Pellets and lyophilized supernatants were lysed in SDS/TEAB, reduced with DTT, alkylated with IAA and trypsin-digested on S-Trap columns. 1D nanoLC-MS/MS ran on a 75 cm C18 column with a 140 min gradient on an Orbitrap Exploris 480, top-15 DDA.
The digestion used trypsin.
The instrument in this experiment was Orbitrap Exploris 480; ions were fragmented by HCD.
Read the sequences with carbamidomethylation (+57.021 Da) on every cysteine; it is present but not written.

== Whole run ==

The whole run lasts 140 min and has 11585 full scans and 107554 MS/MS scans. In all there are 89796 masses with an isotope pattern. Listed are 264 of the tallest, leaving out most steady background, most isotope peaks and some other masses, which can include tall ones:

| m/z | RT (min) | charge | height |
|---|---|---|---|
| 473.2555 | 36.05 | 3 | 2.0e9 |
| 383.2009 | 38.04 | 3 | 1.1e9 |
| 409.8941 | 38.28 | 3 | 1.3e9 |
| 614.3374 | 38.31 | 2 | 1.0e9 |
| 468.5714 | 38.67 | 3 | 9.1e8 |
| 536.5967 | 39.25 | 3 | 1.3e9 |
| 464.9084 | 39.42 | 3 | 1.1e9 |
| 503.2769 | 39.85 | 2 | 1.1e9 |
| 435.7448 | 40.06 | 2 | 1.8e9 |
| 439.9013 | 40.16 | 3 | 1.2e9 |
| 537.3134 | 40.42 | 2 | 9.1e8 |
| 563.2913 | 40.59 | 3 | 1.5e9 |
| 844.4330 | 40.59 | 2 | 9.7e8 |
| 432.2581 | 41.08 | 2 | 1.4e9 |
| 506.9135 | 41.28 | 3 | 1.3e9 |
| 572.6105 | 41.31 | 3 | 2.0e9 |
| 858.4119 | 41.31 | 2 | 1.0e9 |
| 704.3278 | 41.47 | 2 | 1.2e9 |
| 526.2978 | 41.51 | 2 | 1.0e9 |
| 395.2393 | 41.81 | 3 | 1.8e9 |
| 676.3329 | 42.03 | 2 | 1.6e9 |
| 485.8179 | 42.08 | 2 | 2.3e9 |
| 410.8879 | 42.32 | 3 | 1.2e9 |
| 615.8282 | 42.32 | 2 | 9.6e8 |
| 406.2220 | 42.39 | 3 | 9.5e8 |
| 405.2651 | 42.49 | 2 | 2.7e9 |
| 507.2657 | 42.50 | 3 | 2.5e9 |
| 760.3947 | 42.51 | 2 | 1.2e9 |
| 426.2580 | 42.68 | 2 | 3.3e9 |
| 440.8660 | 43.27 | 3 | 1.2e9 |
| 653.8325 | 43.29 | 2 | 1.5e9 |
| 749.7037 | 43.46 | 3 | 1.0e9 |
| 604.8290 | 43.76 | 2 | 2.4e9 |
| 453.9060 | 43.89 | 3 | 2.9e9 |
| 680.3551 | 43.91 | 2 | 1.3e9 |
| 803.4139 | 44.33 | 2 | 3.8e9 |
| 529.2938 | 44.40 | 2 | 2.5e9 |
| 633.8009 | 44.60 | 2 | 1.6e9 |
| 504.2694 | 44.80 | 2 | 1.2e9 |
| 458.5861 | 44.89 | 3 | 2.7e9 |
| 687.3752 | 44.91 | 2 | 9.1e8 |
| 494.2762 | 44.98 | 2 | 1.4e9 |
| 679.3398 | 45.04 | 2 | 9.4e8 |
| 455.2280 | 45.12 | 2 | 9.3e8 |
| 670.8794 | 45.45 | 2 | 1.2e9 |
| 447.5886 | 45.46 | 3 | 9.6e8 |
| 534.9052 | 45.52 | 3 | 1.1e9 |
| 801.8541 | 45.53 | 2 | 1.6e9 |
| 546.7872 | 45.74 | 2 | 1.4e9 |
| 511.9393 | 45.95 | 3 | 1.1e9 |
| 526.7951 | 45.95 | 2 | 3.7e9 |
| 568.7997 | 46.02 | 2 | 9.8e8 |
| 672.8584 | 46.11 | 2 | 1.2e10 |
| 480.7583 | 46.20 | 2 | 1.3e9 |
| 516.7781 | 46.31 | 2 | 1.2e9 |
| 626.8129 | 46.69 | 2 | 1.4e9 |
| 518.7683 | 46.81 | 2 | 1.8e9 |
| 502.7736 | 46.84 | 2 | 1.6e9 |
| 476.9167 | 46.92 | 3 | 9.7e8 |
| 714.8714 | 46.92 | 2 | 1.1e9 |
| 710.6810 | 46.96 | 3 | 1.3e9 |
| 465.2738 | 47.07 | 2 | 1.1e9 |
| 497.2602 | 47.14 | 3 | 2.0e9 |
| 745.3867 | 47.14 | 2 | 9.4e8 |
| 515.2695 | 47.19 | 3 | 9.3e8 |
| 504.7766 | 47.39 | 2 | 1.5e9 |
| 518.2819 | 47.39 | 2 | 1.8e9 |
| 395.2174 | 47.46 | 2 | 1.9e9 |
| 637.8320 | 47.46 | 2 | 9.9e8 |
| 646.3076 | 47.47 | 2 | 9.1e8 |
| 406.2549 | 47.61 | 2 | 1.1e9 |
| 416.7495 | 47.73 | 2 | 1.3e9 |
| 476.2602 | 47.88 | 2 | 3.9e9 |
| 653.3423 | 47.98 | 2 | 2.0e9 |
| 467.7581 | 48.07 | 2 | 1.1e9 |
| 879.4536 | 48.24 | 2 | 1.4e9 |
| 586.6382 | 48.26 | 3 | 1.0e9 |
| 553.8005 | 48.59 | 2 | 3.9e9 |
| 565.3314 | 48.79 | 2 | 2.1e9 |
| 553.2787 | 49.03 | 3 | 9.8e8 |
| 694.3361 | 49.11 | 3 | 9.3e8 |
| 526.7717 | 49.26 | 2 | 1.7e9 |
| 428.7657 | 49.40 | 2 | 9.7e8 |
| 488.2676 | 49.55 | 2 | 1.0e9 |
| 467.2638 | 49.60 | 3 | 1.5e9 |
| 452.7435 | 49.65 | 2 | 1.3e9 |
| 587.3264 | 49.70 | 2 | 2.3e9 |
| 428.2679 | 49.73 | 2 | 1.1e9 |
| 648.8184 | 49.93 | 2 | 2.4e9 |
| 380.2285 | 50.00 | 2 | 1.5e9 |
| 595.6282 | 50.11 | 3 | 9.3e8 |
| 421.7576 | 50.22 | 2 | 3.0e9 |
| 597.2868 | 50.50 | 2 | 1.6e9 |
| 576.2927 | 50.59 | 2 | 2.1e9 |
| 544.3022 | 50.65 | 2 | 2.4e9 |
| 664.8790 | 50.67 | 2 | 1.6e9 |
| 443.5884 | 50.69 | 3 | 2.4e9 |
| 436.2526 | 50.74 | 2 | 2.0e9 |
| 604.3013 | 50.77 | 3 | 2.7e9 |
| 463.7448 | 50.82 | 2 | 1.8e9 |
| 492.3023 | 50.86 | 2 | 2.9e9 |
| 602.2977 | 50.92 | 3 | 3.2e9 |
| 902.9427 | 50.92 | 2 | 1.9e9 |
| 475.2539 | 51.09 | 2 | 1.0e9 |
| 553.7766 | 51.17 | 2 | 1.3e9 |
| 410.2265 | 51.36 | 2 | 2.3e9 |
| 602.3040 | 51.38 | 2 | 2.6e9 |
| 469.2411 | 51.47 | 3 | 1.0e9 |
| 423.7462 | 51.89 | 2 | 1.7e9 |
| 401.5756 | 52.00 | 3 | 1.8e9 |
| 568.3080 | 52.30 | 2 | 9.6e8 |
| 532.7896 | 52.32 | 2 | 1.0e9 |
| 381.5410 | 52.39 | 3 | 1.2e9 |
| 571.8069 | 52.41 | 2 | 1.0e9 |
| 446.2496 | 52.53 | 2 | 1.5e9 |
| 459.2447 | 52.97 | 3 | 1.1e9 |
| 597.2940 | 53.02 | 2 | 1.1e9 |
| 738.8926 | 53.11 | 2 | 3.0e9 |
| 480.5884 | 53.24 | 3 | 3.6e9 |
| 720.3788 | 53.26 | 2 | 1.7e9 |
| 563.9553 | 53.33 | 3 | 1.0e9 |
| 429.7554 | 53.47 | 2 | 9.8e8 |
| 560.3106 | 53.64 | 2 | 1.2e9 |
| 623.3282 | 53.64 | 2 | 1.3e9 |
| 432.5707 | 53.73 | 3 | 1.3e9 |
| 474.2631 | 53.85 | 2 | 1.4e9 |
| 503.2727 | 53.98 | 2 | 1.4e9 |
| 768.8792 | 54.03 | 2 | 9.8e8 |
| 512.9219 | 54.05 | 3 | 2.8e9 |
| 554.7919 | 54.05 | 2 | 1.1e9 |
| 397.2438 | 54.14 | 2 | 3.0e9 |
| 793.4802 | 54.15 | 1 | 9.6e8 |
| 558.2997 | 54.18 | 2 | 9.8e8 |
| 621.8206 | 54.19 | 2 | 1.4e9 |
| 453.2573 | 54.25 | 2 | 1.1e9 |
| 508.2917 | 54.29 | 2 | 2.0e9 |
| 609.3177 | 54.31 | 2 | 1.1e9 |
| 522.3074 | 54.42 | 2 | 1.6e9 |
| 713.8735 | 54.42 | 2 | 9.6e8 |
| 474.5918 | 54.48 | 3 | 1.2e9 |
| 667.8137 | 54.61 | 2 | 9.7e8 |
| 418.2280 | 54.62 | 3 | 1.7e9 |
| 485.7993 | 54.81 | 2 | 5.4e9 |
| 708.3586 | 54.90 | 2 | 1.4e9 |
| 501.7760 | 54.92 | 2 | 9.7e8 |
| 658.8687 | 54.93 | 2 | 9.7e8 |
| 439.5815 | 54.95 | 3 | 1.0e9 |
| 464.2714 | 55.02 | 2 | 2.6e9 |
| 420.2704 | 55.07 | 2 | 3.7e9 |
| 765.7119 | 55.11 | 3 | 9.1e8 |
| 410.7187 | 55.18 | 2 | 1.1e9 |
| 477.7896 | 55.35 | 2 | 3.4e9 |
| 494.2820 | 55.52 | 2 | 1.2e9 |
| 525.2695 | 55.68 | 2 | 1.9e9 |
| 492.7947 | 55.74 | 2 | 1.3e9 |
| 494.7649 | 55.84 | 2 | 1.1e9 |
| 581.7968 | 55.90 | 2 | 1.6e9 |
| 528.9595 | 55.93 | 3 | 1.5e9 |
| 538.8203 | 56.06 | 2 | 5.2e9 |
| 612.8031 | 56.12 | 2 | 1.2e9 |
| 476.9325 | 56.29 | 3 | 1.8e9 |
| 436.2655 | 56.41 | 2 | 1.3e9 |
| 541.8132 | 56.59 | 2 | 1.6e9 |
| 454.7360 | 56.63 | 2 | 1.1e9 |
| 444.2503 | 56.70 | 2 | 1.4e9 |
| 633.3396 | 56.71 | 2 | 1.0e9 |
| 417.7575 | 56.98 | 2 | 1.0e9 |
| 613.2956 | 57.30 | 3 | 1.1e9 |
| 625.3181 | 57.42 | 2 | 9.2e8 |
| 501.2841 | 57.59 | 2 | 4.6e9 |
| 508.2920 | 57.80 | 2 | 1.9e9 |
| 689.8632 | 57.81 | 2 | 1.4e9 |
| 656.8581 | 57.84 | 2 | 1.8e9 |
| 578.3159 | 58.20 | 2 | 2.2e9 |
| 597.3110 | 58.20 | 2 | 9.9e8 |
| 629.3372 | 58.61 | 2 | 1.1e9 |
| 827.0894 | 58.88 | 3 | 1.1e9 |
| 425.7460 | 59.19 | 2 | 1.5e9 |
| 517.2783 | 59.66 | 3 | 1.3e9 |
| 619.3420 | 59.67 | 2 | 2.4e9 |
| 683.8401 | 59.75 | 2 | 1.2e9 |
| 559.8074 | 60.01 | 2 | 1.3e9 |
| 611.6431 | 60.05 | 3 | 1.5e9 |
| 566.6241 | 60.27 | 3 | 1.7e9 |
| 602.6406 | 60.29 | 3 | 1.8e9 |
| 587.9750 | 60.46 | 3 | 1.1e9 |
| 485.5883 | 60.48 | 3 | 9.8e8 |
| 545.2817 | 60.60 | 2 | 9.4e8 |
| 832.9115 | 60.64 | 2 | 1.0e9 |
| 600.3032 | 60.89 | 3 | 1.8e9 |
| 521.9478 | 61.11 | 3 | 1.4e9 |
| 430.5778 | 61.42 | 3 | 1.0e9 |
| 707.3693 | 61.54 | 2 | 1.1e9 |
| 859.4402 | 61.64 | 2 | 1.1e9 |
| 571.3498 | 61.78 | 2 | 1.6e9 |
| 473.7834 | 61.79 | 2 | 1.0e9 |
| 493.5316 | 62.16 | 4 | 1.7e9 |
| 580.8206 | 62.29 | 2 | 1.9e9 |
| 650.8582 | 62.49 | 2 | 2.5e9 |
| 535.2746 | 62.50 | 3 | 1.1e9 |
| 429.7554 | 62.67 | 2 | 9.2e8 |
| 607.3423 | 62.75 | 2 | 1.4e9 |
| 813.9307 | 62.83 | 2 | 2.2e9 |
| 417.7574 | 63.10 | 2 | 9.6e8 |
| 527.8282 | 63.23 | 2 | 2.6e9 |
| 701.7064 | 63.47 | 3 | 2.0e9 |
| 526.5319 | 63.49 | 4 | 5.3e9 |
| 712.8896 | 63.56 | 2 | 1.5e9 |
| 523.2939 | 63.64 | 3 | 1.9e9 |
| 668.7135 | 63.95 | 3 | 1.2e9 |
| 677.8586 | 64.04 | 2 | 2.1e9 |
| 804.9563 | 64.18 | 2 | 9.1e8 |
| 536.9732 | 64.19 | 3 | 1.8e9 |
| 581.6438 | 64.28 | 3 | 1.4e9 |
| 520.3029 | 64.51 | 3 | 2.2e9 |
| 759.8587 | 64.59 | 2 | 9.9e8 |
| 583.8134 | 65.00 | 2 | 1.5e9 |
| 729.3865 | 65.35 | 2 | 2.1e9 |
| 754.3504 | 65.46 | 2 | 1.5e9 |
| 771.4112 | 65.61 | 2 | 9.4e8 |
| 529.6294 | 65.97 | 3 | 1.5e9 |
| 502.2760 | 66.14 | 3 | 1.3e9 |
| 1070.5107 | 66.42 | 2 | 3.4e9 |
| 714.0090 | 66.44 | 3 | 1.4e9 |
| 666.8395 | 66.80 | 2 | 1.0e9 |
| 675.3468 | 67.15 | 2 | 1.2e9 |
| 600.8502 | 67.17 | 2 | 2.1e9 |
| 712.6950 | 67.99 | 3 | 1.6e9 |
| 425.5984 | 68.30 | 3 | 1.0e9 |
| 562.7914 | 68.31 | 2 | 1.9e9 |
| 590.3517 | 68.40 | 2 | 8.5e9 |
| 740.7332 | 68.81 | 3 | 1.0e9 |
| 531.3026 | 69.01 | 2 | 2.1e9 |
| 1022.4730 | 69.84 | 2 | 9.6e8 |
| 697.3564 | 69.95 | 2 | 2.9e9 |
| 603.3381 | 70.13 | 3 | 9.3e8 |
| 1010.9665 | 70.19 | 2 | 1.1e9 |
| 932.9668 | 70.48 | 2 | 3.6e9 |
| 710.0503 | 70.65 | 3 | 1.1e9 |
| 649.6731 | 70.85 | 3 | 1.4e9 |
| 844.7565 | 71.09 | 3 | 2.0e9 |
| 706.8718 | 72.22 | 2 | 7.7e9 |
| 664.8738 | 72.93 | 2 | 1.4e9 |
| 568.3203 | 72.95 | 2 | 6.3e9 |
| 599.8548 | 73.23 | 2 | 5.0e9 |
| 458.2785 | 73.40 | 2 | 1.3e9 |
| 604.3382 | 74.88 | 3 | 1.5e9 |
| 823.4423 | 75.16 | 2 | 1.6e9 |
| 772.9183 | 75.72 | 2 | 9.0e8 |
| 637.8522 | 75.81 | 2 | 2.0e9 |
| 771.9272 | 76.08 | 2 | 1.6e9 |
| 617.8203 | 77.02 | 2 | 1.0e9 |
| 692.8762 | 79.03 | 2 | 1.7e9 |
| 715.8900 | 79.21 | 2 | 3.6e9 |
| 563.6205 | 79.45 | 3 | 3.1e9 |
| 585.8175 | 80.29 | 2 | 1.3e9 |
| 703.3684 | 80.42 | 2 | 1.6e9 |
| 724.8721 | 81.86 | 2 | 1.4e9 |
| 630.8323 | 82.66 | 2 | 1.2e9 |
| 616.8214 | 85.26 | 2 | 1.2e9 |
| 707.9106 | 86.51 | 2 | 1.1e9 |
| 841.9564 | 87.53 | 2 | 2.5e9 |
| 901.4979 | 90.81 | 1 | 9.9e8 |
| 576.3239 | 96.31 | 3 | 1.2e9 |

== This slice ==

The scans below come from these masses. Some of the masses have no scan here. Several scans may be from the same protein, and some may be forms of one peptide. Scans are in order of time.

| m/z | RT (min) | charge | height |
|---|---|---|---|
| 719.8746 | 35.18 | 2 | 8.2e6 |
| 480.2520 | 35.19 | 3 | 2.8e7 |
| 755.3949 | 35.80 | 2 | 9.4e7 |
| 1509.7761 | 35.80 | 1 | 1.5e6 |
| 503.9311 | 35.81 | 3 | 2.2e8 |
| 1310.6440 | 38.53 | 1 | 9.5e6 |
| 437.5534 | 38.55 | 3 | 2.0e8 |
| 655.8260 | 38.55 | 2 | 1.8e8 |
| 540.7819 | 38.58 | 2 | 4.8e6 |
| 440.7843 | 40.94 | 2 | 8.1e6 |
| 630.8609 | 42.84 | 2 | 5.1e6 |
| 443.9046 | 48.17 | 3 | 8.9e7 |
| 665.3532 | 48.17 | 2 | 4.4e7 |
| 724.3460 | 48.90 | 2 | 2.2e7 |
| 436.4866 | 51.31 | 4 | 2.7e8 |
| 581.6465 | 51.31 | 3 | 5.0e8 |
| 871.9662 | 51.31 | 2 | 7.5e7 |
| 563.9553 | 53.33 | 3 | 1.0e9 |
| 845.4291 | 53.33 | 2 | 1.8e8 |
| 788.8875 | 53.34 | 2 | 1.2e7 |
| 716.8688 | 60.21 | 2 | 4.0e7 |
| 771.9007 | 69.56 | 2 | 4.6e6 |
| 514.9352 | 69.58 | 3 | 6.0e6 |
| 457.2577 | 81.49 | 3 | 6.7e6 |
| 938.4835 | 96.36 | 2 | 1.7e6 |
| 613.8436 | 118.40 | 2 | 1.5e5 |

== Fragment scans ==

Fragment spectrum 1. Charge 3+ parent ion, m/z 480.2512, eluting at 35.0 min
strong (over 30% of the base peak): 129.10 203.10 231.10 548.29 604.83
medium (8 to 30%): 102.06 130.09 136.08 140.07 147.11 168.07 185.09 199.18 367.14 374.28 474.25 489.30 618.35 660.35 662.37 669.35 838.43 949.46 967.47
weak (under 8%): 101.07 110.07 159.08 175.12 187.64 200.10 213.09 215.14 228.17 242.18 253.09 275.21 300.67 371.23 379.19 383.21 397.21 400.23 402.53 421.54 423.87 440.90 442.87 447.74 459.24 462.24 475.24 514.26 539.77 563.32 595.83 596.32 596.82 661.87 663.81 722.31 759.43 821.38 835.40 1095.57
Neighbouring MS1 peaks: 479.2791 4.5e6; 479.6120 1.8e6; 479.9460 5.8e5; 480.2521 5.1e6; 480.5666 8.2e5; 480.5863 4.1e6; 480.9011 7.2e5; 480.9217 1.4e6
Peak annotations:
147.11 y1 +K
275.21 y2 +K
374.28 y3 +V
187.64 y3++
489.30 y4 +D
618.35 y5 +E
838.43 y7 +GY
967.47 y8 +E
1095.57 y9 +K
548.29 y9++
604.83 y10++ +I
669.35 y11++ +E
231.10 b2 +TE
129.10 y1-H2O
130.09 y1-NH3
300.67 y5-H2O++
949.46 y8-H2O
539.77 y9-NH3++
595.83 y10-H2O++
596.32 y10-NH3++
660.35 y11-H2O++
213.09 b2-H2O
203.10 a2
474.25 p-H2O+++
242.18 int IK
102.06 imm E
136.08 imm Y
596.82 y10-NH3++ iso1
First choice: TEIKEGYEDVKK [firm]
Protein: YtxH domain-containing protein (DWX27_03705, A0A3E4IMS8, Bacteroides intestinalis)

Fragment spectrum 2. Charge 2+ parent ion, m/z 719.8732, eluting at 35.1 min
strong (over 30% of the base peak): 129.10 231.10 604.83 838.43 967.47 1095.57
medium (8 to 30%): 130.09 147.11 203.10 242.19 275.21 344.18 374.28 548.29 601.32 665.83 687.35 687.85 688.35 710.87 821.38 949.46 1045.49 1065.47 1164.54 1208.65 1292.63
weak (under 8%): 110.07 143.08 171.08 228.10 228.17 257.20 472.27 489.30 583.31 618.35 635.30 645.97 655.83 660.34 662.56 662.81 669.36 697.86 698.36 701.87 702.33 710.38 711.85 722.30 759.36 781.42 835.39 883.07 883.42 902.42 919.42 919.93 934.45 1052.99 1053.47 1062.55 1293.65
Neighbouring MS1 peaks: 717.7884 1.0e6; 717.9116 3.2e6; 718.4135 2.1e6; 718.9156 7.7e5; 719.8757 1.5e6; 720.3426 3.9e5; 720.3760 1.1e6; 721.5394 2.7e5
The same neutral mass as scan 1, in a different charge state and at about the same time. Recurring here: scan 1's y2, y3, y4, y7, y8, y9, y9++ and y10++.
Peak annotations:
147.11 y1 +K
275.21 y2 +K
374.28 y3 +V
489.30 y4 +D
838.43 y7 +GYE
967.47 y8 +E
1095.57 y9 +K
548.29 y9++
1208.65 y10 +I
604.83 y10++
231.10 b2 +TE
344.18 b3 +I
472.27 b4 +K
601.32 b5 +E
1065.47 b9
1164.54 b10 +V
1292.63 b11 +K
129.10 y1-H2O
130.09 y1-NH3
257.20 y2-H2O
949.46 y8-H2O
660.34 y11-H2O++
583.31 b5-H2O
203.10 a2
710.87 p-H2O++
228.17 int VK
242.19 int IK
First choice: TEIKEGYEDVKK [firm]
Protein: YtxH domain-containing protein (DWX27_03705, A0A3E4IMS8, Bacteroides intestinalis)

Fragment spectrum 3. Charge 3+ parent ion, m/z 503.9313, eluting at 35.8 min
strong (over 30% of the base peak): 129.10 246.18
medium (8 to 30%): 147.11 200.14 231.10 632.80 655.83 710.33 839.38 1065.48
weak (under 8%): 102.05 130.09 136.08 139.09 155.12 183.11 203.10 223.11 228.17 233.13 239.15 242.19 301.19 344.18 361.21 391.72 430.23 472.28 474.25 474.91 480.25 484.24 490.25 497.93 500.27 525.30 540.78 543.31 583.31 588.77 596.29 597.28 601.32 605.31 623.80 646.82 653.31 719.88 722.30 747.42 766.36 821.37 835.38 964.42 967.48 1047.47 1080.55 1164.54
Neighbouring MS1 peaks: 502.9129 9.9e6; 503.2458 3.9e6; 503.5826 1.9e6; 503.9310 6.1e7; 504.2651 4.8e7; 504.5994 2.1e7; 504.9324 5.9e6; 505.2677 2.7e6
Peak annotations:
147.11 y1 +K
246.18 y2 +V
361.21 y3 +D
490.25 y4 +E
653.31 y5 +Y
710.33 y6 +G
839.38 y7 +E
967.48 y8 +K
484.24 y8++
1080.55 y9 +I
540.78 y9++
605.31 y10++ +E
655.83 y11++ +T
719.88 y12++ +K
480.25 y12+++
200.14 b2 +AK
301.19 b3 +T
430.23 b4 +E
543.31 b5 +I
632.80 b11++
129.10 y1-H2O
130.09 y1-NH3
228.17 y2-H2O
344.18 y3-NH3
821.37 y7-H2O
596.29 y10-H2O++
646.82 y11-H2O++
183.11 b2-NH3
525.30 b5-H2O
391.72 b7-H2O++
623.80 b11-H2O++
497.93 p-H2O+++
203.10 int TE-CO
231.10 int TE
242.19 int IK
472.28 int KTEI
500.27 int EIKE
102.05 imm E
136.08 imm Y
First choice: AKTEIKEGYEDVK [firm]
Protein: YtxH domain-containing protein (DWX27_03705, A0A3E4IMS8, Bacteroides intestinalis)

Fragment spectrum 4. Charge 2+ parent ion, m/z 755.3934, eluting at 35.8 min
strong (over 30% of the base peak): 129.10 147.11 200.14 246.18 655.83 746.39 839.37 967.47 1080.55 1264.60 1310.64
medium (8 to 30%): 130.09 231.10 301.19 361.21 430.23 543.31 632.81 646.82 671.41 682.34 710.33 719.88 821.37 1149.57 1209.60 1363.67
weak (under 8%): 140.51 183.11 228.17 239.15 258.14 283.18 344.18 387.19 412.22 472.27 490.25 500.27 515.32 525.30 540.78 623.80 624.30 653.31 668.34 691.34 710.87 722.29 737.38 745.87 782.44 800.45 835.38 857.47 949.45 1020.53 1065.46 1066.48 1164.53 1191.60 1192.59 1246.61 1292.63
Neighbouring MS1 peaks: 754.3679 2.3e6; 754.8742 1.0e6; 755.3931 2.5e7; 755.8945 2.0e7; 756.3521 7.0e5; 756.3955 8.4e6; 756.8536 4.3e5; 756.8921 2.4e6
Same neutral mass as scan 3, in a different charge state and at about the same time. Shared peaks include scan 3's y5, y6, y7, y8, y9, y9++, y11++ and y12++.
Peak annotations:
147.11 y1 +K
246.18 y2 +V
361.21 y3 +D
490.25 y4 +E
653.31 y5 +Y
710.33 y6 +G
839.37 y7 +E
967.47 y8 +K
1080.55 y9 +I
540.78 y9++
1209.60 y10 +E
1310.64 y11 +T
655.83 y11++
719.88 y12++ +K
200.14 b2 +AK
301.19 b3 +T
430.23 b4 +E
543.31 b5 +I
671.41 b6 +K
800.45 b7 +E
857.47 b8 +G
1020.53 b9 +Y
1149.57 b10 +E
1264.60 b11 +D
632.81 b11++
1363.67 b12 +V
682.34 b12++
129.10 y1-H2O
130.09 y1-NH3
228.17 y2-H2O
344.18 y3-NH3
821.37 y7-H2O
1191.60 y10-H2O
1292.63 y11-H2O
646.82 y11-H2O++
710.87 y12-H2O++
183.11 b2-NH3
283.18 b3-H2O
412.22 b4-H2O
525.30 b5-H2O
782.44 b7-H2O
623.80 b11-H2O++
624.30 b11-NH3++
515.32 a5
746.39 p-H2O++
231.10 int TE
258.14 int KE
472.27 int KTEI
1192.59 y10-H2O iso1
First choice: AKTEIKEGYEDVK [firm]
Protein: YtxH domain-containing protein (DWX27_03705, A0A3E4IMS8, Bacteroides intestinalis)

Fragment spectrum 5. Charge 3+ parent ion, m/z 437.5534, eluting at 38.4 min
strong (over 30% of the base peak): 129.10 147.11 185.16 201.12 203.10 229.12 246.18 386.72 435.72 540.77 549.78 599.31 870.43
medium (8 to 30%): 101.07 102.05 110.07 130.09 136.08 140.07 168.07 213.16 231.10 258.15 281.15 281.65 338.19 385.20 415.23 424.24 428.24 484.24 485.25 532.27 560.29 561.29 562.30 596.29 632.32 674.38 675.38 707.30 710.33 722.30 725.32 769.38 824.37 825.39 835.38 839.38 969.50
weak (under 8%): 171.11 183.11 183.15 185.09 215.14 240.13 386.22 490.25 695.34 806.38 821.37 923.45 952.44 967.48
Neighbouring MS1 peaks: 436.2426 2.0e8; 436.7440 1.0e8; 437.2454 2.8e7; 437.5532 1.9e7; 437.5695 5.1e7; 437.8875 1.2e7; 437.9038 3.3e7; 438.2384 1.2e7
Relative to scan 1, the neutral mass is about 128.09 Da lighter. The peaks in common include scan 1's b2 and y1. Moved by the same mass: scan 1's y3 to 246.18 (y2 here), y5 to 490.25 (y4 here), y7 to 710.33 (y6 here), y8 to 839.38 (y7 here), y9 to 967.48 (y8 here).
Peak annotations:
147.11 y1 +K
246.18 y2 +V
490.25 y4 +ED
710.33 y6 +GY
839.38 y7 +E
967.48 y8 +K
484.24 y8++
231.10 b2 +TE
129.10 y1-H2O
130.09 y1-NH3
821.37 y7-H2O
532.27 y9-NH3++
596.29 y10-H2O++
203.10 a2
102.05 imm E
136.08 imm Y
First choice: TEIKEGYEDVK [firm]
Protein: YtxH domain-containing protein (DWX27_03705, A0A3E4IMS8, Bacteroides intestinalis)
Apparently also in the isolation window: IVEVTHEEVQK, 3+, precursor 437.57. Ions: b2 213.16, y5 632.32, y6 769.38, y7 870.43, y8 969.50

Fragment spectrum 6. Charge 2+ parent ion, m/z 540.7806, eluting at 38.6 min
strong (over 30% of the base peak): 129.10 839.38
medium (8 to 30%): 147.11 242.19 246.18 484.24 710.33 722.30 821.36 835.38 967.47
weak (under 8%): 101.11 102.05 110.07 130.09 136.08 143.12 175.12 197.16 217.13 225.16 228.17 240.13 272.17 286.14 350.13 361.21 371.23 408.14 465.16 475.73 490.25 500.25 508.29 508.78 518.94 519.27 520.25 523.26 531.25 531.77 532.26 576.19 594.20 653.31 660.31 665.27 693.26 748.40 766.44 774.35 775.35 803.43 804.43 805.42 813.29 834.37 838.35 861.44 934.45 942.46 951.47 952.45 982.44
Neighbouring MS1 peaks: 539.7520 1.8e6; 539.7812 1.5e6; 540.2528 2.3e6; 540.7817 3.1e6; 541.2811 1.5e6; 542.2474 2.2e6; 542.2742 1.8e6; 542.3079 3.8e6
Against scan 5, the neutral mass is about 230.09 Da lighter. Shared peaks include that scan's y1, y2, y4, y6, y7, y8 and y8++.
Peak annotations:
147.11 y1 +K
246.18 y2 +V
361.21 y3 +D
490.25 y4 +E
653.31 y5 +Y
710.33 y6 +G
839.38 y7 +E
967.47 y8 +K
484.24 y8++
242.19 b2 +IK
371.23 b3 +E
835.38 b7
934.45 b8 +V
129.10 y1-H2O
130.09 y1-NH3
228.17 y2-H2O
821.36 y7-H2O
475.73 y8-NH3++
225.16 b2-NH3
531.77 p-H2O++
532.26 p-NH3++
350.13 int EGY
408.14 int YED
465.16 int GYED
101.11 imm K
102.05 imm E
136.08 imm Y
First choice: IKEGYEDVK [firm]
Protein: YtxH domain-containing protein (DWX27_03705, A0A3E4IMS8, Bacteroides intestinalis)

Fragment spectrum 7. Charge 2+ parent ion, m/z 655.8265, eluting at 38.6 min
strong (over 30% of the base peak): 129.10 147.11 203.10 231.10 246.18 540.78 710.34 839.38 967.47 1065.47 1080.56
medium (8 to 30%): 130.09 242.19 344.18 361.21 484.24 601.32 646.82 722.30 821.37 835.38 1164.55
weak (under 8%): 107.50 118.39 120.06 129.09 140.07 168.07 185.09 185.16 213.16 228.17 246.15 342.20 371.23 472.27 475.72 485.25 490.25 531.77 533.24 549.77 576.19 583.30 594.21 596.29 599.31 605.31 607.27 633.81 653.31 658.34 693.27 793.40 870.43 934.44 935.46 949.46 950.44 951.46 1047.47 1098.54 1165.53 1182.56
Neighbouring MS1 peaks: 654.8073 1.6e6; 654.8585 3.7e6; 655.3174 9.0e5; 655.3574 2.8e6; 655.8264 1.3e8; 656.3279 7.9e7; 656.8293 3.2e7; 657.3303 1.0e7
Same neutral mass as scan 5, at another charge and at about the same time. The peaks in common include scan 5's b2, y1, y2, y4, y6, y7, y8 and y8++.
Peak annotations:
147.11 y1 +K
246.18 y2 +V
361.21 y3 +D
490.25 y4 +E
653.31 y5 +Y
710.34 y6 +G
839.38 y7 +E
967.47 y8 +K
484.24 y8++
1080.56 y9 +I
540.78 y9++
605.31 y10++ +E
231.10 b2 +TE
344.18 b3 +I
472.27 b4 +K
601.32 b5 +E
658.34 b6 +G
950.44 b8 +YE
475.72 b8++
1065.47 b9 +D
533.24 b9++
1164.55 b10 +V
129.10 y1-H2O
130.09 y1-NH3
228.17 y2-H2O
821.37 y7-H2O
949.46 y8-H2O
531.77 y9-H2O++
596.29 y10-H2O++
583.30 b5-H2O
1047.47 b9-H2O
203.10 a2
646.82 p-H2O++
242.19 int IK
371.23 int EIK
First choice: TEIKEGYEDVK [firm]
Protein: YtxH domain-containing protein (DWX27_03705, A0A3E4IMS8, Bacteroides intestinalis)

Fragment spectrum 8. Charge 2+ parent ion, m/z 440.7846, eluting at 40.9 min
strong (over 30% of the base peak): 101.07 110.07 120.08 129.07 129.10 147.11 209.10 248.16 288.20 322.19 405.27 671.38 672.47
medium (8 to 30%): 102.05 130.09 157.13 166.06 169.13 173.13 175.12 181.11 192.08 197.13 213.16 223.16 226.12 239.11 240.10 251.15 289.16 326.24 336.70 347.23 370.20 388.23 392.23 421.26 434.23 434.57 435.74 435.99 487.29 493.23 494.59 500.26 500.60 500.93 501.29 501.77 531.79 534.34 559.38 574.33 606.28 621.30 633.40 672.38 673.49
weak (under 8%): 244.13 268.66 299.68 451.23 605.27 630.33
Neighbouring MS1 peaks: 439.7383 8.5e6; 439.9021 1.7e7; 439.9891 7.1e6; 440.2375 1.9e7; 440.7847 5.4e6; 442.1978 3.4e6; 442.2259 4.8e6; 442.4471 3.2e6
Peak annotations:
147.11 y1 +K
248.16 y2 +T
347.23 y3 +V
559.38 y5 +VI
672.47 y6 +I
405.27 y7++ +H
209.10 b2 +AH
322.19 b3 +I
421.26 b4 +V
534.34 b5 +I
129.10 y1-H2O
130.09 y1-NH3
181.11 a2
326.24 int IVI
110.07 imm H
First choice: AHIVIVTK [firm]
Protein: Tetraacyldisaccharide 4'-kinase (lpxK, A0A6N2W494, Bacteroides intestinalis)

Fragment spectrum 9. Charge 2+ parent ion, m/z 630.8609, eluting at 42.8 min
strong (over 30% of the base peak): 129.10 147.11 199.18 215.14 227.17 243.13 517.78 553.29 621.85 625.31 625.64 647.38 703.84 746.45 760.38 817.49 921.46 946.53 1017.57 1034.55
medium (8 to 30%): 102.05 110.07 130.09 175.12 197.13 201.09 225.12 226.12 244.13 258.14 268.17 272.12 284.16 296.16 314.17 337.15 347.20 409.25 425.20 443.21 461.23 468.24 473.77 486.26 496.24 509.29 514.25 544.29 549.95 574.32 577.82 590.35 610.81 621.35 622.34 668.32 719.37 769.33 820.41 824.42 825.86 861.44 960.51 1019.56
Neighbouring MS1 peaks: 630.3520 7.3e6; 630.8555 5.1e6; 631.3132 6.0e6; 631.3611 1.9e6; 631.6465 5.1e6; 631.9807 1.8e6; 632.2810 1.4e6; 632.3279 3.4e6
Peak annotations:
175.12 y1 +R
347.20 y3 +AT
719.37 y6 +EKD
820.41 y7 +T
921.46 y8 +T
461.23 y8++
1034.55 y9 +I
517.78 y9++
574.32 y10++ +I
227.17 b2 +LI
199.18 a2
621.85 p-H2O++
622.34 p-NH3++
102.05 imm E
First choice: LIITTEKDATR [firm]
Protein: Tetraacyldisaccharide 4'-kinase (lpxK, A0A6N2W494, Bacteroides intestinalis)
Apparently also in the isolation window: ELAEAVGSTVKR, 2+, precursor 630.35. Ions: b2 243.13, b3 314.17, b4 443.21, b5 514.25, y6 647.38, y7 746.45, y8 817.49, y9 946.53, y10 1017.57

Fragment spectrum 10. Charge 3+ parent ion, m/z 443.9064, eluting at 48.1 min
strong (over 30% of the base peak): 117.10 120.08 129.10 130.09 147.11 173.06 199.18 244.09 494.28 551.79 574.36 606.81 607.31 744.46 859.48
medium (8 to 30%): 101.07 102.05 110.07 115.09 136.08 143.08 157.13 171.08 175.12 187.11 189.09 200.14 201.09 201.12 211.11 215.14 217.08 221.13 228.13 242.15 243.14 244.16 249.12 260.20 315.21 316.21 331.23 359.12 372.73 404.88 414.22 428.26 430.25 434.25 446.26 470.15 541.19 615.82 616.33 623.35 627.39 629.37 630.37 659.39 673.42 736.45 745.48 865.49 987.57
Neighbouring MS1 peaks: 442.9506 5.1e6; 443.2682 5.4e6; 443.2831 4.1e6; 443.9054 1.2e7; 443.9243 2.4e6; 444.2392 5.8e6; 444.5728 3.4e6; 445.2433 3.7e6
Peak annotations:
147.11 y1 +K
260.20 y2 +L
331.23 y3 +A
446.26 y4 +D
574.36 y5 +K
673.42 y6 +V
744.46 y7 +A
372.73 y7++
859.48 y8 +D
430.25 y8++
494.28 y10++ +GA
551.79 y11++ +D
615.82 y12++ +Q
228.13 b2 +VQ
129.10 y1-H2O
130.09 y1-NH3
428.26 y4-H2O
606.81 y12-H2O++
607.31 y12-NH3++
211.11 b2-NH3
200.14 a2
173.06 int DG
244.09 int QD
359.12 int DGAD
101.07 imm Q
First choice: VQDGADAVKDALK [firm]
Protein: YtxH domain-containing protein (DWX27_03705, A0A3E4IMS8, Bacteroides intestinalis)

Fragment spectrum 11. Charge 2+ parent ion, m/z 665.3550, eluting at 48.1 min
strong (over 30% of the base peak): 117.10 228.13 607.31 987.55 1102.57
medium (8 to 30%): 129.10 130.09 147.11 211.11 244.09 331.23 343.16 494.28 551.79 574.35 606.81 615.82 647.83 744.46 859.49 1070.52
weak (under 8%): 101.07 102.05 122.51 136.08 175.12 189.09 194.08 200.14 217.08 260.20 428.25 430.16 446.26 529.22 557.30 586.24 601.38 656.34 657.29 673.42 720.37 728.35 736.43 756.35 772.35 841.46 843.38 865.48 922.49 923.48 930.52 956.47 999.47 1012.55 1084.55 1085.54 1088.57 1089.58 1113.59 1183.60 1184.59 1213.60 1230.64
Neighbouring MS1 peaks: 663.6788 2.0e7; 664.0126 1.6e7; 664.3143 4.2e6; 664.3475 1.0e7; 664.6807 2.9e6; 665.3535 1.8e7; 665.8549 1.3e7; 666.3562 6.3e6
Same neutral mass as scan 10, in a different charge state and at about the same time. Shared peaks include that scan's y4, y5, y6, y7, y8, y10++, y11++ and y12++.
Peak annotations:
147.11 y1 +K
260.20 y2 +L
331.23 y3 +A
446.26 y4 +D
574.35 y5 +K
673.42 y6 +V
744.46 y7 +A
859.49 y8 +D
930.52 y9 +A
987.55 y10 +G
494.28 y10++
1102.57 y11 +D
551.79 y11++
1230.64 y12 +Q
615.82 y12++
228.13 b2 +VQ
343.16 b3 +D
586.24 b6 +GAD
657.29 b7 +A
756.35 b8 +V
999.47 b10 +KD
1070.52 b11 +A
1183.60 b12 +L
129.10 y1-H2O
130.09 y1-NH3
428.25 y4-H2O
1084.55 y11-H2O
1085.54 y11-NH3
1213.60 y12-NH3
606.81 y12-H2O++
607.31 y12-NH3++
211.11 b2-NH3
200.14 a2
656.34 p-H2O++
244.09 int QD
101.07 imm Q
First choice: VQDGADAVKDALK [firm]
Protein: YtxH domain-containing protein (DWX27_03705, A0A3E4IMS8, Bacteroides intestinalis)
Apparently also in the isolation window: SETFEINAYKK, 2+, precursor 665.34. Ions: b2 217.08, y6 736.43, y7 865.48, y8 1012.55, y9 1113.59

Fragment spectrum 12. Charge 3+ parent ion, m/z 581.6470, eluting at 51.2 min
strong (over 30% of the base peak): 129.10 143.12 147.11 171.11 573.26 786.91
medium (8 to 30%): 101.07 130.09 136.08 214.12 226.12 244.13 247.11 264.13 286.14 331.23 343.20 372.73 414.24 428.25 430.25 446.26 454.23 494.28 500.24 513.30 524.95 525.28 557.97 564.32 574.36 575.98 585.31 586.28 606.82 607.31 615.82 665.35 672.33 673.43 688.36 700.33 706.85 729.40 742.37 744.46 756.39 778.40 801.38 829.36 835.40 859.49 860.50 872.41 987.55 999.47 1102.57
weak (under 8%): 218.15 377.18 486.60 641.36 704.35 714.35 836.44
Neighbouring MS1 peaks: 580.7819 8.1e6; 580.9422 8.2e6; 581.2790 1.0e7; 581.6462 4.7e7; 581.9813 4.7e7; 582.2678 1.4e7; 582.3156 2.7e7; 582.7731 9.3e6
Compared with scan 10, this peptide measures about 413.22 Da heavier. Recurring here: that scan's y5, y6, y7, y7++, y8, y8++, y10++ and y12++. Shifted by that mass: that scan's b2 to 641.36 (b6 here).
Peak annotations:
147.11 y1 +K
331.23 y3 +AL
446.26 y4 +D
574.36 y5 +K
673.43 y6 +V
744.46 y7 +A
372.73 y7++
859.49 y8 +D
430.25 y8++
987.55 y10 +GA
494.28 y10++
1102.57 y11 +D
615.82 y12++ +Q
665.35 y13++ +V
729.40 y14++ +K
486.60 y14+++
786.91 y15++ +D
524.95 y15+++
836.44 y16++ +V
557.97 y16+++
171.11 b2 +AV
286.14 b3 +D
414.24 b4 +K
513.30 b5 +V
641.36 b6 +Q
756.39 b7 +D
999.47 b10 +GAD
500.24 b10++
706.85 b14++
742.37 b15++ +A
129.10 y1-H2O
130.09 y1-NH3
428.25 y4-H2O
606.82 y12-H2O++
607.31 y12-NH3++
778.40 y15-NH3++
143.12 a2
575.98 p-NH3+++
244.13 int DK
101.07 imm Q
First choice: AVDKVQDGADAVKDALK [good]; or VADKVQDGADAVKDALK [speculative]
The evidence is split between these peptides.
Protein: YtxH domain-containing protein (DWX27_03705, A0A3E4IMS8, Bacteroides intestinalis)
Apparently also in the isolation window: QYATDGYFAK, 2+, precursor 582.27. Ions: y2 218.15, y5 585.31, y6 700.33, y7 801.38, y8 872.41

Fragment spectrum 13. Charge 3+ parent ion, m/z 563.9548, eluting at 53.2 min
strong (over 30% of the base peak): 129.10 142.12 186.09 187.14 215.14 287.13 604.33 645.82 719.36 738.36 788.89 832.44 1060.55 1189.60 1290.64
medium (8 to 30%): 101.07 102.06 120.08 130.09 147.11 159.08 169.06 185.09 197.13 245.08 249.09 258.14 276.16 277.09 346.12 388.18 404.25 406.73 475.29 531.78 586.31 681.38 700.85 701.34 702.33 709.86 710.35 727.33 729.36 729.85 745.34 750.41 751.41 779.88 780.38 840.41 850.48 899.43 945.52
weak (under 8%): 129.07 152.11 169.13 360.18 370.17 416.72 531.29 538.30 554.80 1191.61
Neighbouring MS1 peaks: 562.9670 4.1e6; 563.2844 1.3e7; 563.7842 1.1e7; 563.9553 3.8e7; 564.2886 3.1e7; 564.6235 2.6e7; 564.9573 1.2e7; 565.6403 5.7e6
Peak annotations:
147.11 y1 +K
276.16 y2 +E
404.25 y3 +K
475.29 y4 +A
604.33 y5 +E
719.36 y6 +D
360.18 y6++
832.44 y7 +L
416.72 y7++
945.52 y8 +L
1060.55 y9 +D
1189.60 y10 +E
1290.64 y11 +T
645.82 y11++
709.86 y12++ +Q
738.36 y13++ +G
788.89 y14++ +T
215.14 b2 +IT
745.34 b7
129.10 y1-H2O
130.09 y1-NH3
258.14 y2-H2O
701.34 y6-H2O
702.33 y6-NH3
700.85 y12-H2O++
729.36 y13-H2O++
729.85 y13-NH3++
779.88 y14-H2O++
197.13 b2-H2O
727.33 b7-H2O
840.41 b8-H2O
187.14 a2
159.08 int TG
186.09 int GQ
245.08 int ED
287.13 int TGQ
346.12 int TED
388.18 int TGQT
101.07 imm Q
102.06 imm E
780.38 y14-H2O++ iso1
First choice: ITGQTEDLLDEAKEK [firm]
Protein: YtxH domain-containing protein (DWX27_03705, A0A3E4IMS8, Bacteroides intestinalis)

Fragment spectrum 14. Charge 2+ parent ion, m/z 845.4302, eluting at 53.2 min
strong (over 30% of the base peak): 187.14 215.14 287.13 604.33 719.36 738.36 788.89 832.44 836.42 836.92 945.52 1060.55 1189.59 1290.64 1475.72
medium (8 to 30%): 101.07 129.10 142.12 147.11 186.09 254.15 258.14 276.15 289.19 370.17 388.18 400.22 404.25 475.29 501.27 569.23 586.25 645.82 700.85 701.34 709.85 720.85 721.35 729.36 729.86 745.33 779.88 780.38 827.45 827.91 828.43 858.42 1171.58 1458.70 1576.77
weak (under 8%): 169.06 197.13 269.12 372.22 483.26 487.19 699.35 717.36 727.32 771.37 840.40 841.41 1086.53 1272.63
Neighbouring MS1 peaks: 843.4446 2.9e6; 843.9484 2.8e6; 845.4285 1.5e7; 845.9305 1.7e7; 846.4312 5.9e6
Same neutral mass as scan 13, at another charge and at about the same time. Recurring here: scan 13's y8, y9, y10, y11, y11++, y12++, y13++ and y14++.
Peak annotations:
147.11 y1 +K
276.15 y2 +E
404.25 y3 +K
475.29 y4 +A
604.33 y5 +E
719.36 y6 +D
832.44 y7 +L
945.52 y8 +L
1060.55 y9 +D
1189.59 y10 +E
1290.64 y11 +T
645.82 y11++
709.85 y12++ +Q
1475.72 y13 +G
738.36 y13++
1576.77 y14 +T
788.89 y14++
215.14 b2 +IT
400.22 b4 +GQ
501.27 b5 +T
745.33 b7 +ED
858.42 b8 +L
1086.53 b10 +LD
129.10 y1-H2O
258.14 y2-H2O
701.34 y6-H2O
1171.58 y10-H2O
1272.63 y11-H2O
700.85 y12-H2O++
1458.70 y13-NH3
729.36 y13-H2O++
729.86 y13-NH3++
779.88 y14-H2O++
780.38 y14-NH3++
197.13 b2-H2O
254.15 b3-H2O
483.26 b5-H2O
727.32 b7-H2O
840.40 b8-H2O
699.35 b13-NH3++
187.14 a2
372.22 a4
836.42 p-H2O++
836.92 p-NH3++
186.09 int GQ
269.12 int TGQ-H2O
287.13 int TGQ
388.18 int TGQT
101.07 imm Q
841.41 b8-H2O iso1
First choice: ITGQTEDLLDEAKEK [firm]
Protein: YtxH domain-containing protein (DWX27_03705, A0A3E4IMS8, Bacteroides intestinalis)

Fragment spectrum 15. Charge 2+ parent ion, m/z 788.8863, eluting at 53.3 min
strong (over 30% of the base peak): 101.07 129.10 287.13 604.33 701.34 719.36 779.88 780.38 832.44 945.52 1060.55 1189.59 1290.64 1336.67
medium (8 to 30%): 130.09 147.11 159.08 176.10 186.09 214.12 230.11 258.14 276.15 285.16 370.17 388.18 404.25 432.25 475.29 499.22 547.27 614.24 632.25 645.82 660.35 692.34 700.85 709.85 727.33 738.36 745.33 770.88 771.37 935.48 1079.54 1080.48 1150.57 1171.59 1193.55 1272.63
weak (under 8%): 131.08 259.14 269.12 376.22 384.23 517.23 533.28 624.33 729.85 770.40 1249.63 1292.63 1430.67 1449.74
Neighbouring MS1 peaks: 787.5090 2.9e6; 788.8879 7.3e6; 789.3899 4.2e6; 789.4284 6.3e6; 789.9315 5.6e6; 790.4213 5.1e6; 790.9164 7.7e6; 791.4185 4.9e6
Against scan 13, this peptide measures about 113.08 Da lighter. The two peak together, so the shorter may have broken off the longer in the ion source. Shared peaks include scan 13's y7, y8, y9, y10, y11, y11++, y12++ and y13++. Moved by the same mass: that scan's b7 to 632.25 (b6 here).
Peak annotations:
147.11 y1 +K
276.15 y2 +E
404.25 y3 +K
475.29 y4 +A
604.33 y5 +E
719.36 y6 +D
832.44 y7 +L
945.52 y8 +L
1060.55 y9 +D
1189.59 y10 +E
1290.64 y11 +T
645.82 y11++
709.85 y12++ +Q
738.36 y13++ +G
159.08 b2 +TG
287.13 b3 +Q
388.18 b4 +T
517.23 b5 +E
632.25 b6 +D
745.33 b7 +L
1430.67 b13
129.10 y1-H2O
130.09 y1-NH3
258.14 y2-H2O
701.34 y6-H2O
1171.59 y10-H2O
1272.63 y11-H2O
700.85 y12-H2O++
729.85 y13-NH3++
269.12 b3-H2O
370.17 b4-H2O
499.22 b5-H2O
614.24 b6-H2O
727.33 b7-H2O
131.08 a2
259.14 a3
779.88 p-H2O++
186.09 int GQ
230.11 int QT
101.07 imm Q
780.38 p-H2O++ iso1
First choice: TGQTEDLLDEAKEK [firm]
Protein: YtxH domain-containing protein (DWX27_03705, A0A3E4IMS8, Bacteroides intestinalis)

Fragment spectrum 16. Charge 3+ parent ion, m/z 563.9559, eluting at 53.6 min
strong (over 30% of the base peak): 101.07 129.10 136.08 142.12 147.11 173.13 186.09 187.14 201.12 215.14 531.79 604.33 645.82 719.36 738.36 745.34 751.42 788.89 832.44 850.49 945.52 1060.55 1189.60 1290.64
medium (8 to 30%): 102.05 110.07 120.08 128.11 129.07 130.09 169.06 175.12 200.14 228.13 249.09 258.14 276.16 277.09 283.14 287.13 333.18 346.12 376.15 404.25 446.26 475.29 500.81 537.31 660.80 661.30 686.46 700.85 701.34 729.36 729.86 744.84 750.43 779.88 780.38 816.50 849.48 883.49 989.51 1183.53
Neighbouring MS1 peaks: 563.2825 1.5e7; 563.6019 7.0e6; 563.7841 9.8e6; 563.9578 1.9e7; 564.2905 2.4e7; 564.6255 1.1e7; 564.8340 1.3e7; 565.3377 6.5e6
Same neutral mass as scan 14, in a different charge state and at about the same time. The peaks in common include that scan's y7, y8, y9, y10, y11, y11++, y13++ and y14++.
Peak annotations:
147.11 y1 +K
276.16 y2 +E
404.25 y3 +K
475.29 y4 +A
604.33 y5 +E
719.36 y6 +D
832.44 y7 +L
945.52 y8 +L
1060.55 y9 +D
1189.60 y10 +E
1290.64 y11 +T
645.82 y11++
738.36 y13++ +GQ
788.89 y14++ +T
215.14 b2 +IT
745.34 b7
129.10 y1-H2O
130.09 y1-NH3
258.14 y2-H2O
701.34 y6-H2O
700.85 y12-H2O++
729.36 y13-H2O++
729.86 y13-NH3++
779.88 y14-H2O++
780.38 y14-NH3++
187.14 a2
186.09 int GQ
200.14 int AK
287.13 int TGQ
346.12 int TED
101.07 imm Q
102.05 imm E
First choice: ITGQTEDLLDEAKEK [firm]
Protein: YtxH domain-containing protein (DWX27_03705, A0A3E4IMS8, Bacteroides intestinalis)

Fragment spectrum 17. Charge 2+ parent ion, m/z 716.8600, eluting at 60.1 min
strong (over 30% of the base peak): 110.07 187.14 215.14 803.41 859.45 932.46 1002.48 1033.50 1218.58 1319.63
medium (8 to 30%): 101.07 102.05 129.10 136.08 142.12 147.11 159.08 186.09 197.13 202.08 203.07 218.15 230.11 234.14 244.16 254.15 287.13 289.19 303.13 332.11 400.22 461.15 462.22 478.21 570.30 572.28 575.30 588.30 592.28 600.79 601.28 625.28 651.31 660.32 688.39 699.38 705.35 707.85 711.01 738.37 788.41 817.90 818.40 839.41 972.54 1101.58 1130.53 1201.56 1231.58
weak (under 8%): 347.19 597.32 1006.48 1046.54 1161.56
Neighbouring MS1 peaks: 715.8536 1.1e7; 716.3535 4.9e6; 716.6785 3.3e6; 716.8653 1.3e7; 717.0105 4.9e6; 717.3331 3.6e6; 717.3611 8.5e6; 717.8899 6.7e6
Relative to scan 13, the neutral mass is about 257.14 Da lighter. Recurring here: scan 13's b2 and y1. Shifted by that mass: scan 13's y4 to 218.15 (y2 here), y5 to 347.19 (y3 here), y6 to 462.22 (y4 here), y7 to 575.30 (y5 here), y8 to 688.39 (y6 here).
Peak annotations:
147.11 y1 +K
218.15 y2 +A
347.19 y3 +E
462.22 y4 +D
575.30 y5 +L
688.39 y6 +L
803.41 y7 +D
932.46 y8 +E
1033.50 y9 +T
1161.56 y10 +Q
1218.58 y11 +G
1319.63 y12 +T
660.32 y12++
215.14 b2 +IT
400.22 b4 +GQ
129.10 y1-H2O
572.28 y10-H2O++
1201.56 y11-NH3
600.79 y11-H2O++
601.28 y11-NH3++
651.31 y12-H2O++
197.13 b2-H2O
254.15 b3-H2O
187.14 a2
244.16 a3
707.85 p-H2O++
159.08 int TG
186.09 int GQ
230.11 int QT
287.13 int TGQ
101.07 imm Q
102.05 imm E
First choice: ITGQTEDLLDEAK [firm]
Protein: YtxH domain-containing protein (DWX27_03705, A0A3E4IMS8, Bacteroides intestinalis)

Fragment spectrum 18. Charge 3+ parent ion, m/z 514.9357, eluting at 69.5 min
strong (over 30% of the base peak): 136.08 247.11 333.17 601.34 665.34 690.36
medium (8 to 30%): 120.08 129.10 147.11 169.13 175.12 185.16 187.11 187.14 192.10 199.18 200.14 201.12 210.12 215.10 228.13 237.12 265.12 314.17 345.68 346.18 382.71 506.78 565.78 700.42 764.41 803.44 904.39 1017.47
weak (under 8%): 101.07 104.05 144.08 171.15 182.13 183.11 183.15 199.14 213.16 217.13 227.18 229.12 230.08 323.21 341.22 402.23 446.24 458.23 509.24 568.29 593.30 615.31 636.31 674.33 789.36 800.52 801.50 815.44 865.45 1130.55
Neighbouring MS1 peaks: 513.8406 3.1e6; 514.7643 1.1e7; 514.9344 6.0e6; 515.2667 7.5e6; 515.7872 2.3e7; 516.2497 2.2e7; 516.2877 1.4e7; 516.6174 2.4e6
Peak annotations:
175.12 y1 +R
674.33 y5
789.36 y6 +D
904.39 y7 +D
1017.47 y8 +L
509.24 y8++
1130.55 y9 +L
565.78 y9++
615.31 y10++ +V
215.10 b2 +VD
314.17 b3 +V
187.11 a2
101.07 imm Q
136.08 imm Y
First choice: VDVVLLDDAYQHR [firm]
Protein: Tetraacyldisaccharide 4'-kinase (lpxK, A0A6N2W494, Bacteroides intestinalis)
Apparently also in the isolation window: QVLPFGVDR, 2+, precursor 515.79. Ions: b2 228.13, b3 341.22, y4 446.24, y5 593.30, y6 690.36, y7 803.44

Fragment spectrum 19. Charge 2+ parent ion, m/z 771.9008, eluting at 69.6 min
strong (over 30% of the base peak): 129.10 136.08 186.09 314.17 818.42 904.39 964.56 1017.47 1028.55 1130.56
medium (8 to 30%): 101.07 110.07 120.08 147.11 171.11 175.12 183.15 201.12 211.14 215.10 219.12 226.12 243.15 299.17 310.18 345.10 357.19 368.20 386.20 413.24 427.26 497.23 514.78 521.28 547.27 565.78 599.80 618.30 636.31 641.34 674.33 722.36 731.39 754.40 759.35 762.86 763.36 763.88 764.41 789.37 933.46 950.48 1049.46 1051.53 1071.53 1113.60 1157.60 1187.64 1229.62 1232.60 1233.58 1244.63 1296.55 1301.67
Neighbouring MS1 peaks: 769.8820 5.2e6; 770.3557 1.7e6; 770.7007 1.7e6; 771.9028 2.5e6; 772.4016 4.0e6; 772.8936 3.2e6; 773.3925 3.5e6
The same neutral mass as scan 18, at another charge and at about the same time. Recurring here: scan 18's b3, y1, y5, y6, y7, y8, y9 and y9++.
Peak annotations:
175.12 y1 +R
674.33 y5
789.37 y6 +D
904.39 y7 +D
1017.47 y8 +L
1130.56 y9 +L
565.78 y9++
1229.62 y10 +V
722.36 y12++ +DV
215.10 b2 +VD
314.17 b3 +V
413.24 b4 +V
427.26 int DVVL
101.07 imm Q
110.07 imm H
136.08 imm Y
First choice: VDVVLLDDAYQHR [firm]
Protein: Tetraacyldisaccharide 4'-kinase (lpxK, A0A6N2W494, Bacteroides intestinalis)
Apparently also in the isolation window: ANLSEPISLAPM[+15.9949]QR, 2+, precursor 771.90. Ions: b2 186.09, b3 299.17, b4 386.20, y4 547.27, y5 618.30, y6 731.39, y7 818.42, y9 1028.55, y10 1157.60, y11 1244.63

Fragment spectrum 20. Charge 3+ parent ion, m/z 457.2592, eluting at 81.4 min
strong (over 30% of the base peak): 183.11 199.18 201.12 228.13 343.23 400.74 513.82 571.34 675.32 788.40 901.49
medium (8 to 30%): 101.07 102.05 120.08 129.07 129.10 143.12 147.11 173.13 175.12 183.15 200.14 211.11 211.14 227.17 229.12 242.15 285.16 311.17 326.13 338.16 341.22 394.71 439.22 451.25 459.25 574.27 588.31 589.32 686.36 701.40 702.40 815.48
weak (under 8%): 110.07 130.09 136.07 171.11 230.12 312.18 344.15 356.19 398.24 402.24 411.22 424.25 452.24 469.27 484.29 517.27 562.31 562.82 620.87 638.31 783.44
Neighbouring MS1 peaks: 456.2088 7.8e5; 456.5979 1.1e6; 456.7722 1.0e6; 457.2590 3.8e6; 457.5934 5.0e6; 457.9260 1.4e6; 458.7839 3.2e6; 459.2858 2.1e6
Peak annotations:
175.12 y1 +R
312.18 y2 +H
459.25 y3 +F
574.27 y4 +D
675.32 y5 +T
338.16 y5++
788.40 y6 +L
394.71 y6++
901.49 y7 +L
451.25 y7++
129.07 b2 +AG
242.15 b3 +L
356.19 b4 +N
469.27 b5 +I
452.24 b5-NH3
589.32 b11-H2O++
101.07 a2
285.16 int GLN
341.22 int LNI
110.07 imm H
120.08 imm F
First choice: AGLNILLTDFHR [firm]
Protein: Tetraacyldisaccharide 4'-kinase (lpxK, A0A6N2W494, Bacteroides intestinalis)

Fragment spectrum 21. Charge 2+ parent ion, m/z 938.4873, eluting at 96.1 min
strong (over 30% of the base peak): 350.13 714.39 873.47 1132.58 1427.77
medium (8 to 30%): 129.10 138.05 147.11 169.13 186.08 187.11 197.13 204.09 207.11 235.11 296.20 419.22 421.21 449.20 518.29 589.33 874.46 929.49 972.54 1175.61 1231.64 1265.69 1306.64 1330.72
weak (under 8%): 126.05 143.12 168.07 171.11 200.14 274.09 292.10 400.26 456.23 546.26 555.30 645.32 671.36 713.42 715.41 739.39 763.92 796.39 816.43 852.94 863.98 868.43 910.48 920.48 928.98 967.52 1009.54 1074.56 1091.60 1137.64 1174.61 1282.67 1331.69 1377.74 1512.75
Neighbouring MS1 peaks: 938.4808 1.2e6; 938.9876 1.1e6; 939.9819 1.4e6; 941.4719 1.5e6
Peak annotations:
147.11 y1 +K
419.22 y5
518.29 y6 +V
589.33 y7 +A
873.47 y10 +GNL
972.54 y11 +V
1132.58 y12 +C
1231.64 y13 +V
1330.72 y14 +V
1427.77 y15 +P
714.39 y15++
763.92 y16++ +V
235.11 b2 +SF
350.13 b3 +D
449.20 b4 +V
546.26 b5 +P
645.32 b6 +V
129.10 y1-H2O
187.11 y2-NH3
207.11 a2
421.21 a4
929.49 p-H2O++
143.12 int AV-CO
169.13 int VP-CO
171.11 int AV
197.13 int VP
296.20 int VPV
555.30 int PVVCV
First choice: SFDVPVVCVGNLAVGGTGK [firm]
Protein: Tetraacyldisaccharide 4'-kinase (lpxK, A0A6N2W494, Bacteroides intestinalis)

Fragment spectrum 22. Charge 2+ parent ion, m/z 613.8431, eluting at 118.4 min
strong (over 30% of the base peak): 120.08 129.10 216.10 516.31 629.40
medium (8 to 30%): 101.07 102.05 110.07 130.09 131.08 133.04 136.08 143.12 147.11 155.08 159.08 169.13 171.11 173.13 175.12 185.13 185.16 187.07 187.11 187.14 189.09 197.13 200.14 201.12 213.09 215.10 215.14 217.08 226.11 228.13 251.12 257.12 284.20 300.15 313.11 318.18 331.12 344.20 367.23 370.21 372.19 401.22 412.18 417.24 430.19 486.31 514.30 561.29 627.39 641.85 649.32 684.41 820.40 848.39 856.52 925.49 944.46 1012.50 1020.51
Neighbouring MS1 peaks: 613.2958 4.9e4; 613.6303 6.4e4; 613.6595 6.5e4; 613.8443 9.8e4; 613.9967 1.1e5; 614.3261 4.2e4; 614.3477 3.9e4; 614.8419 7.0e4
Peak annotations:
147.11 y1 +K
684.41 y5
217.08 b2 +TD
331.12 b3 +N
430.19 b4 +V
129.10 y1-H2O
130.09 y1-NH3
313.11 b3-H2O
412.18 b4-H2O
401.22 b7-NH3++
189.09 a2
120.08 imm F
136.08 imm Y
First choice: TDNVLFKYVK [fair]
Protein: Guanosine-3',5'-bis(Diphosphate) 3'-pyrophosphohydrolase (spoT, A0A174JG58, Parabacteroides distasonis), if the peptide is right

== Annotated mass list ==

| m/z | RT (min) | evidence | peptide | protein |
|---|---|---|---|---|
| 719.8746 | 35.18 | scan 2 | TEIKEGYEDVKK | YtxH domain-containing protein (A0A3E4IMS8) |
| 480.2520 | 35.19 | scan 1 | TEIKEGYEDVKK | YtxH domain-containing protein (A0A3E4IMS8) |
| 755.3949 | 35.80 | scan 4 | AKTEIKEGYEDVK | YtxH domain-containing protein (A0A3E4IMS8) |
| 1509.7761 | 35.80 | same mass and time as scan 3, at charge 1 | AKTEIKEGYEDVK | YtxH domain-containing protein (A0A3E4IMS8) |
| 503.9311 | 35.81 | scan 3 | AKTEIKEGYEDVK | YtxH domain-containing protein (A0A3E4IMS8) |
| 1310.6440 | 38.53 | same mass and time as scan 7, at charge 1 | TEIKEGYEDVK | YtxH domain-containing protein (A0A3E4IMS8) |
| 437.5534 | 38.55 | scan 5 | TEIKEGYEDVK | YtxH domain-containing protein (A0A3E4IMS8) |
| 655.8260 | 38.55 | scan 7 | TEIKEGYEDVK | YtxH domain-containing protein (A0A3E4IMS8) |
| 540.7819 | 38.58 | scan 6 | IKEGYEDVK | YtxH domain-containing protein (A0A3E4IMS8) |
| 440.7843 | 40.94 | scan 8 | AHIVIVTK | lpxK |
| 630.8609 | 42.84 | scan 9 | LIITTEKDATR | lpxK |
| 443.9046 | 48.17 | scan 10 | VQDGADAVKDALK | YtxH domain-containing protein (A0A3E4IMS8) |
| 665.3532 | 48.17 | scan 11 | VQDGADAVKDALK | YtxH domain-containing protein (A0A3E4IMS8) |
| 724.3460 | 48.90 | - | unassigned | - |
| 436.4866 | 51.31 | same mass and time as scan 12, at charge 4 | AVDKVQDGADAVKDALK | YtxH domain-containing protein (A0A3E4IMS8) |
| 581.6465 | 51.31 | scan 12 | AVDKVQDGADAVKDALK | YtxH domain-containing protein (A0A3E4IMS8) |
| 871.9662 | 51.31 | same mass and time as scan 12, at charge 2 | AVDKVQDGADAVKDALK | YtxH domain-containing protein (A0A3E4IMS8) |
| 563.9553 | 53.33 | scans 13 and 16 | ITGQTEDLLDEAKEK | YtxH domain-containing protein (A0A3E4IMS8) |
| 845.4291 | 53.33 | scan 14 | ITGQTEDLLDEAKEK | YtxH domain-containing protein (A0A3E4IMS8) |
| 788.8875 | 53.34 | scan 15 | TGQTEDLLDEAKEK | YtxH domain-containing protein (A0A3E4IMS8) |
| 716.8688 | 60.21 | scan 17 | ITGQTEDLLDEAK | YtxH domain-containing protein (A0A3E4IMS8) |
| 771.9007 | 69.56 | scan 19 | VDVVLLDDAYQHR | lpxK |
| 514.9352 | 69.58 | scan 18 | VDVVLLDDAYQHR | lpxK |
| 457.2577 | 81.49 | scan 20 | AGLNILLTDFHR | lpxK |
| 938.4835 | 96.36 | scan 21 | SFDVPVVCVGNLAVGGTGK | lpxK |
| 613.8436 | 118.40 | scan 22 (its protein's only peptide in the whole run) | TDNVLFKYVK (uncertain) | spoT, if the peptide is right (rests on one peptide) |

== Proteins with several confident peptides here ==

- Scans 1, 2, 3, 4, 5, 6, 7, 10, 11, 12, 13, 14, 15, 16 and 17: 9 peptides of YtxH domain-containing protein (DWX27_03705, A0A3E4IMS8, Bacteroides intestinalis). These scans cover residues 45-59, 71-87 and 100-113 of its 116 residues.
- Scans 8, 9, 18, 19, 20 and 21: 5 peptides of Tetraacyldisaccharide 4'-kinase (lpxK, A0A6N2W494, Bacteroides intestinalis). These scans cover residues 39-57, 138-150, 154-165, 188-195 and 305-315 of its 367 residues.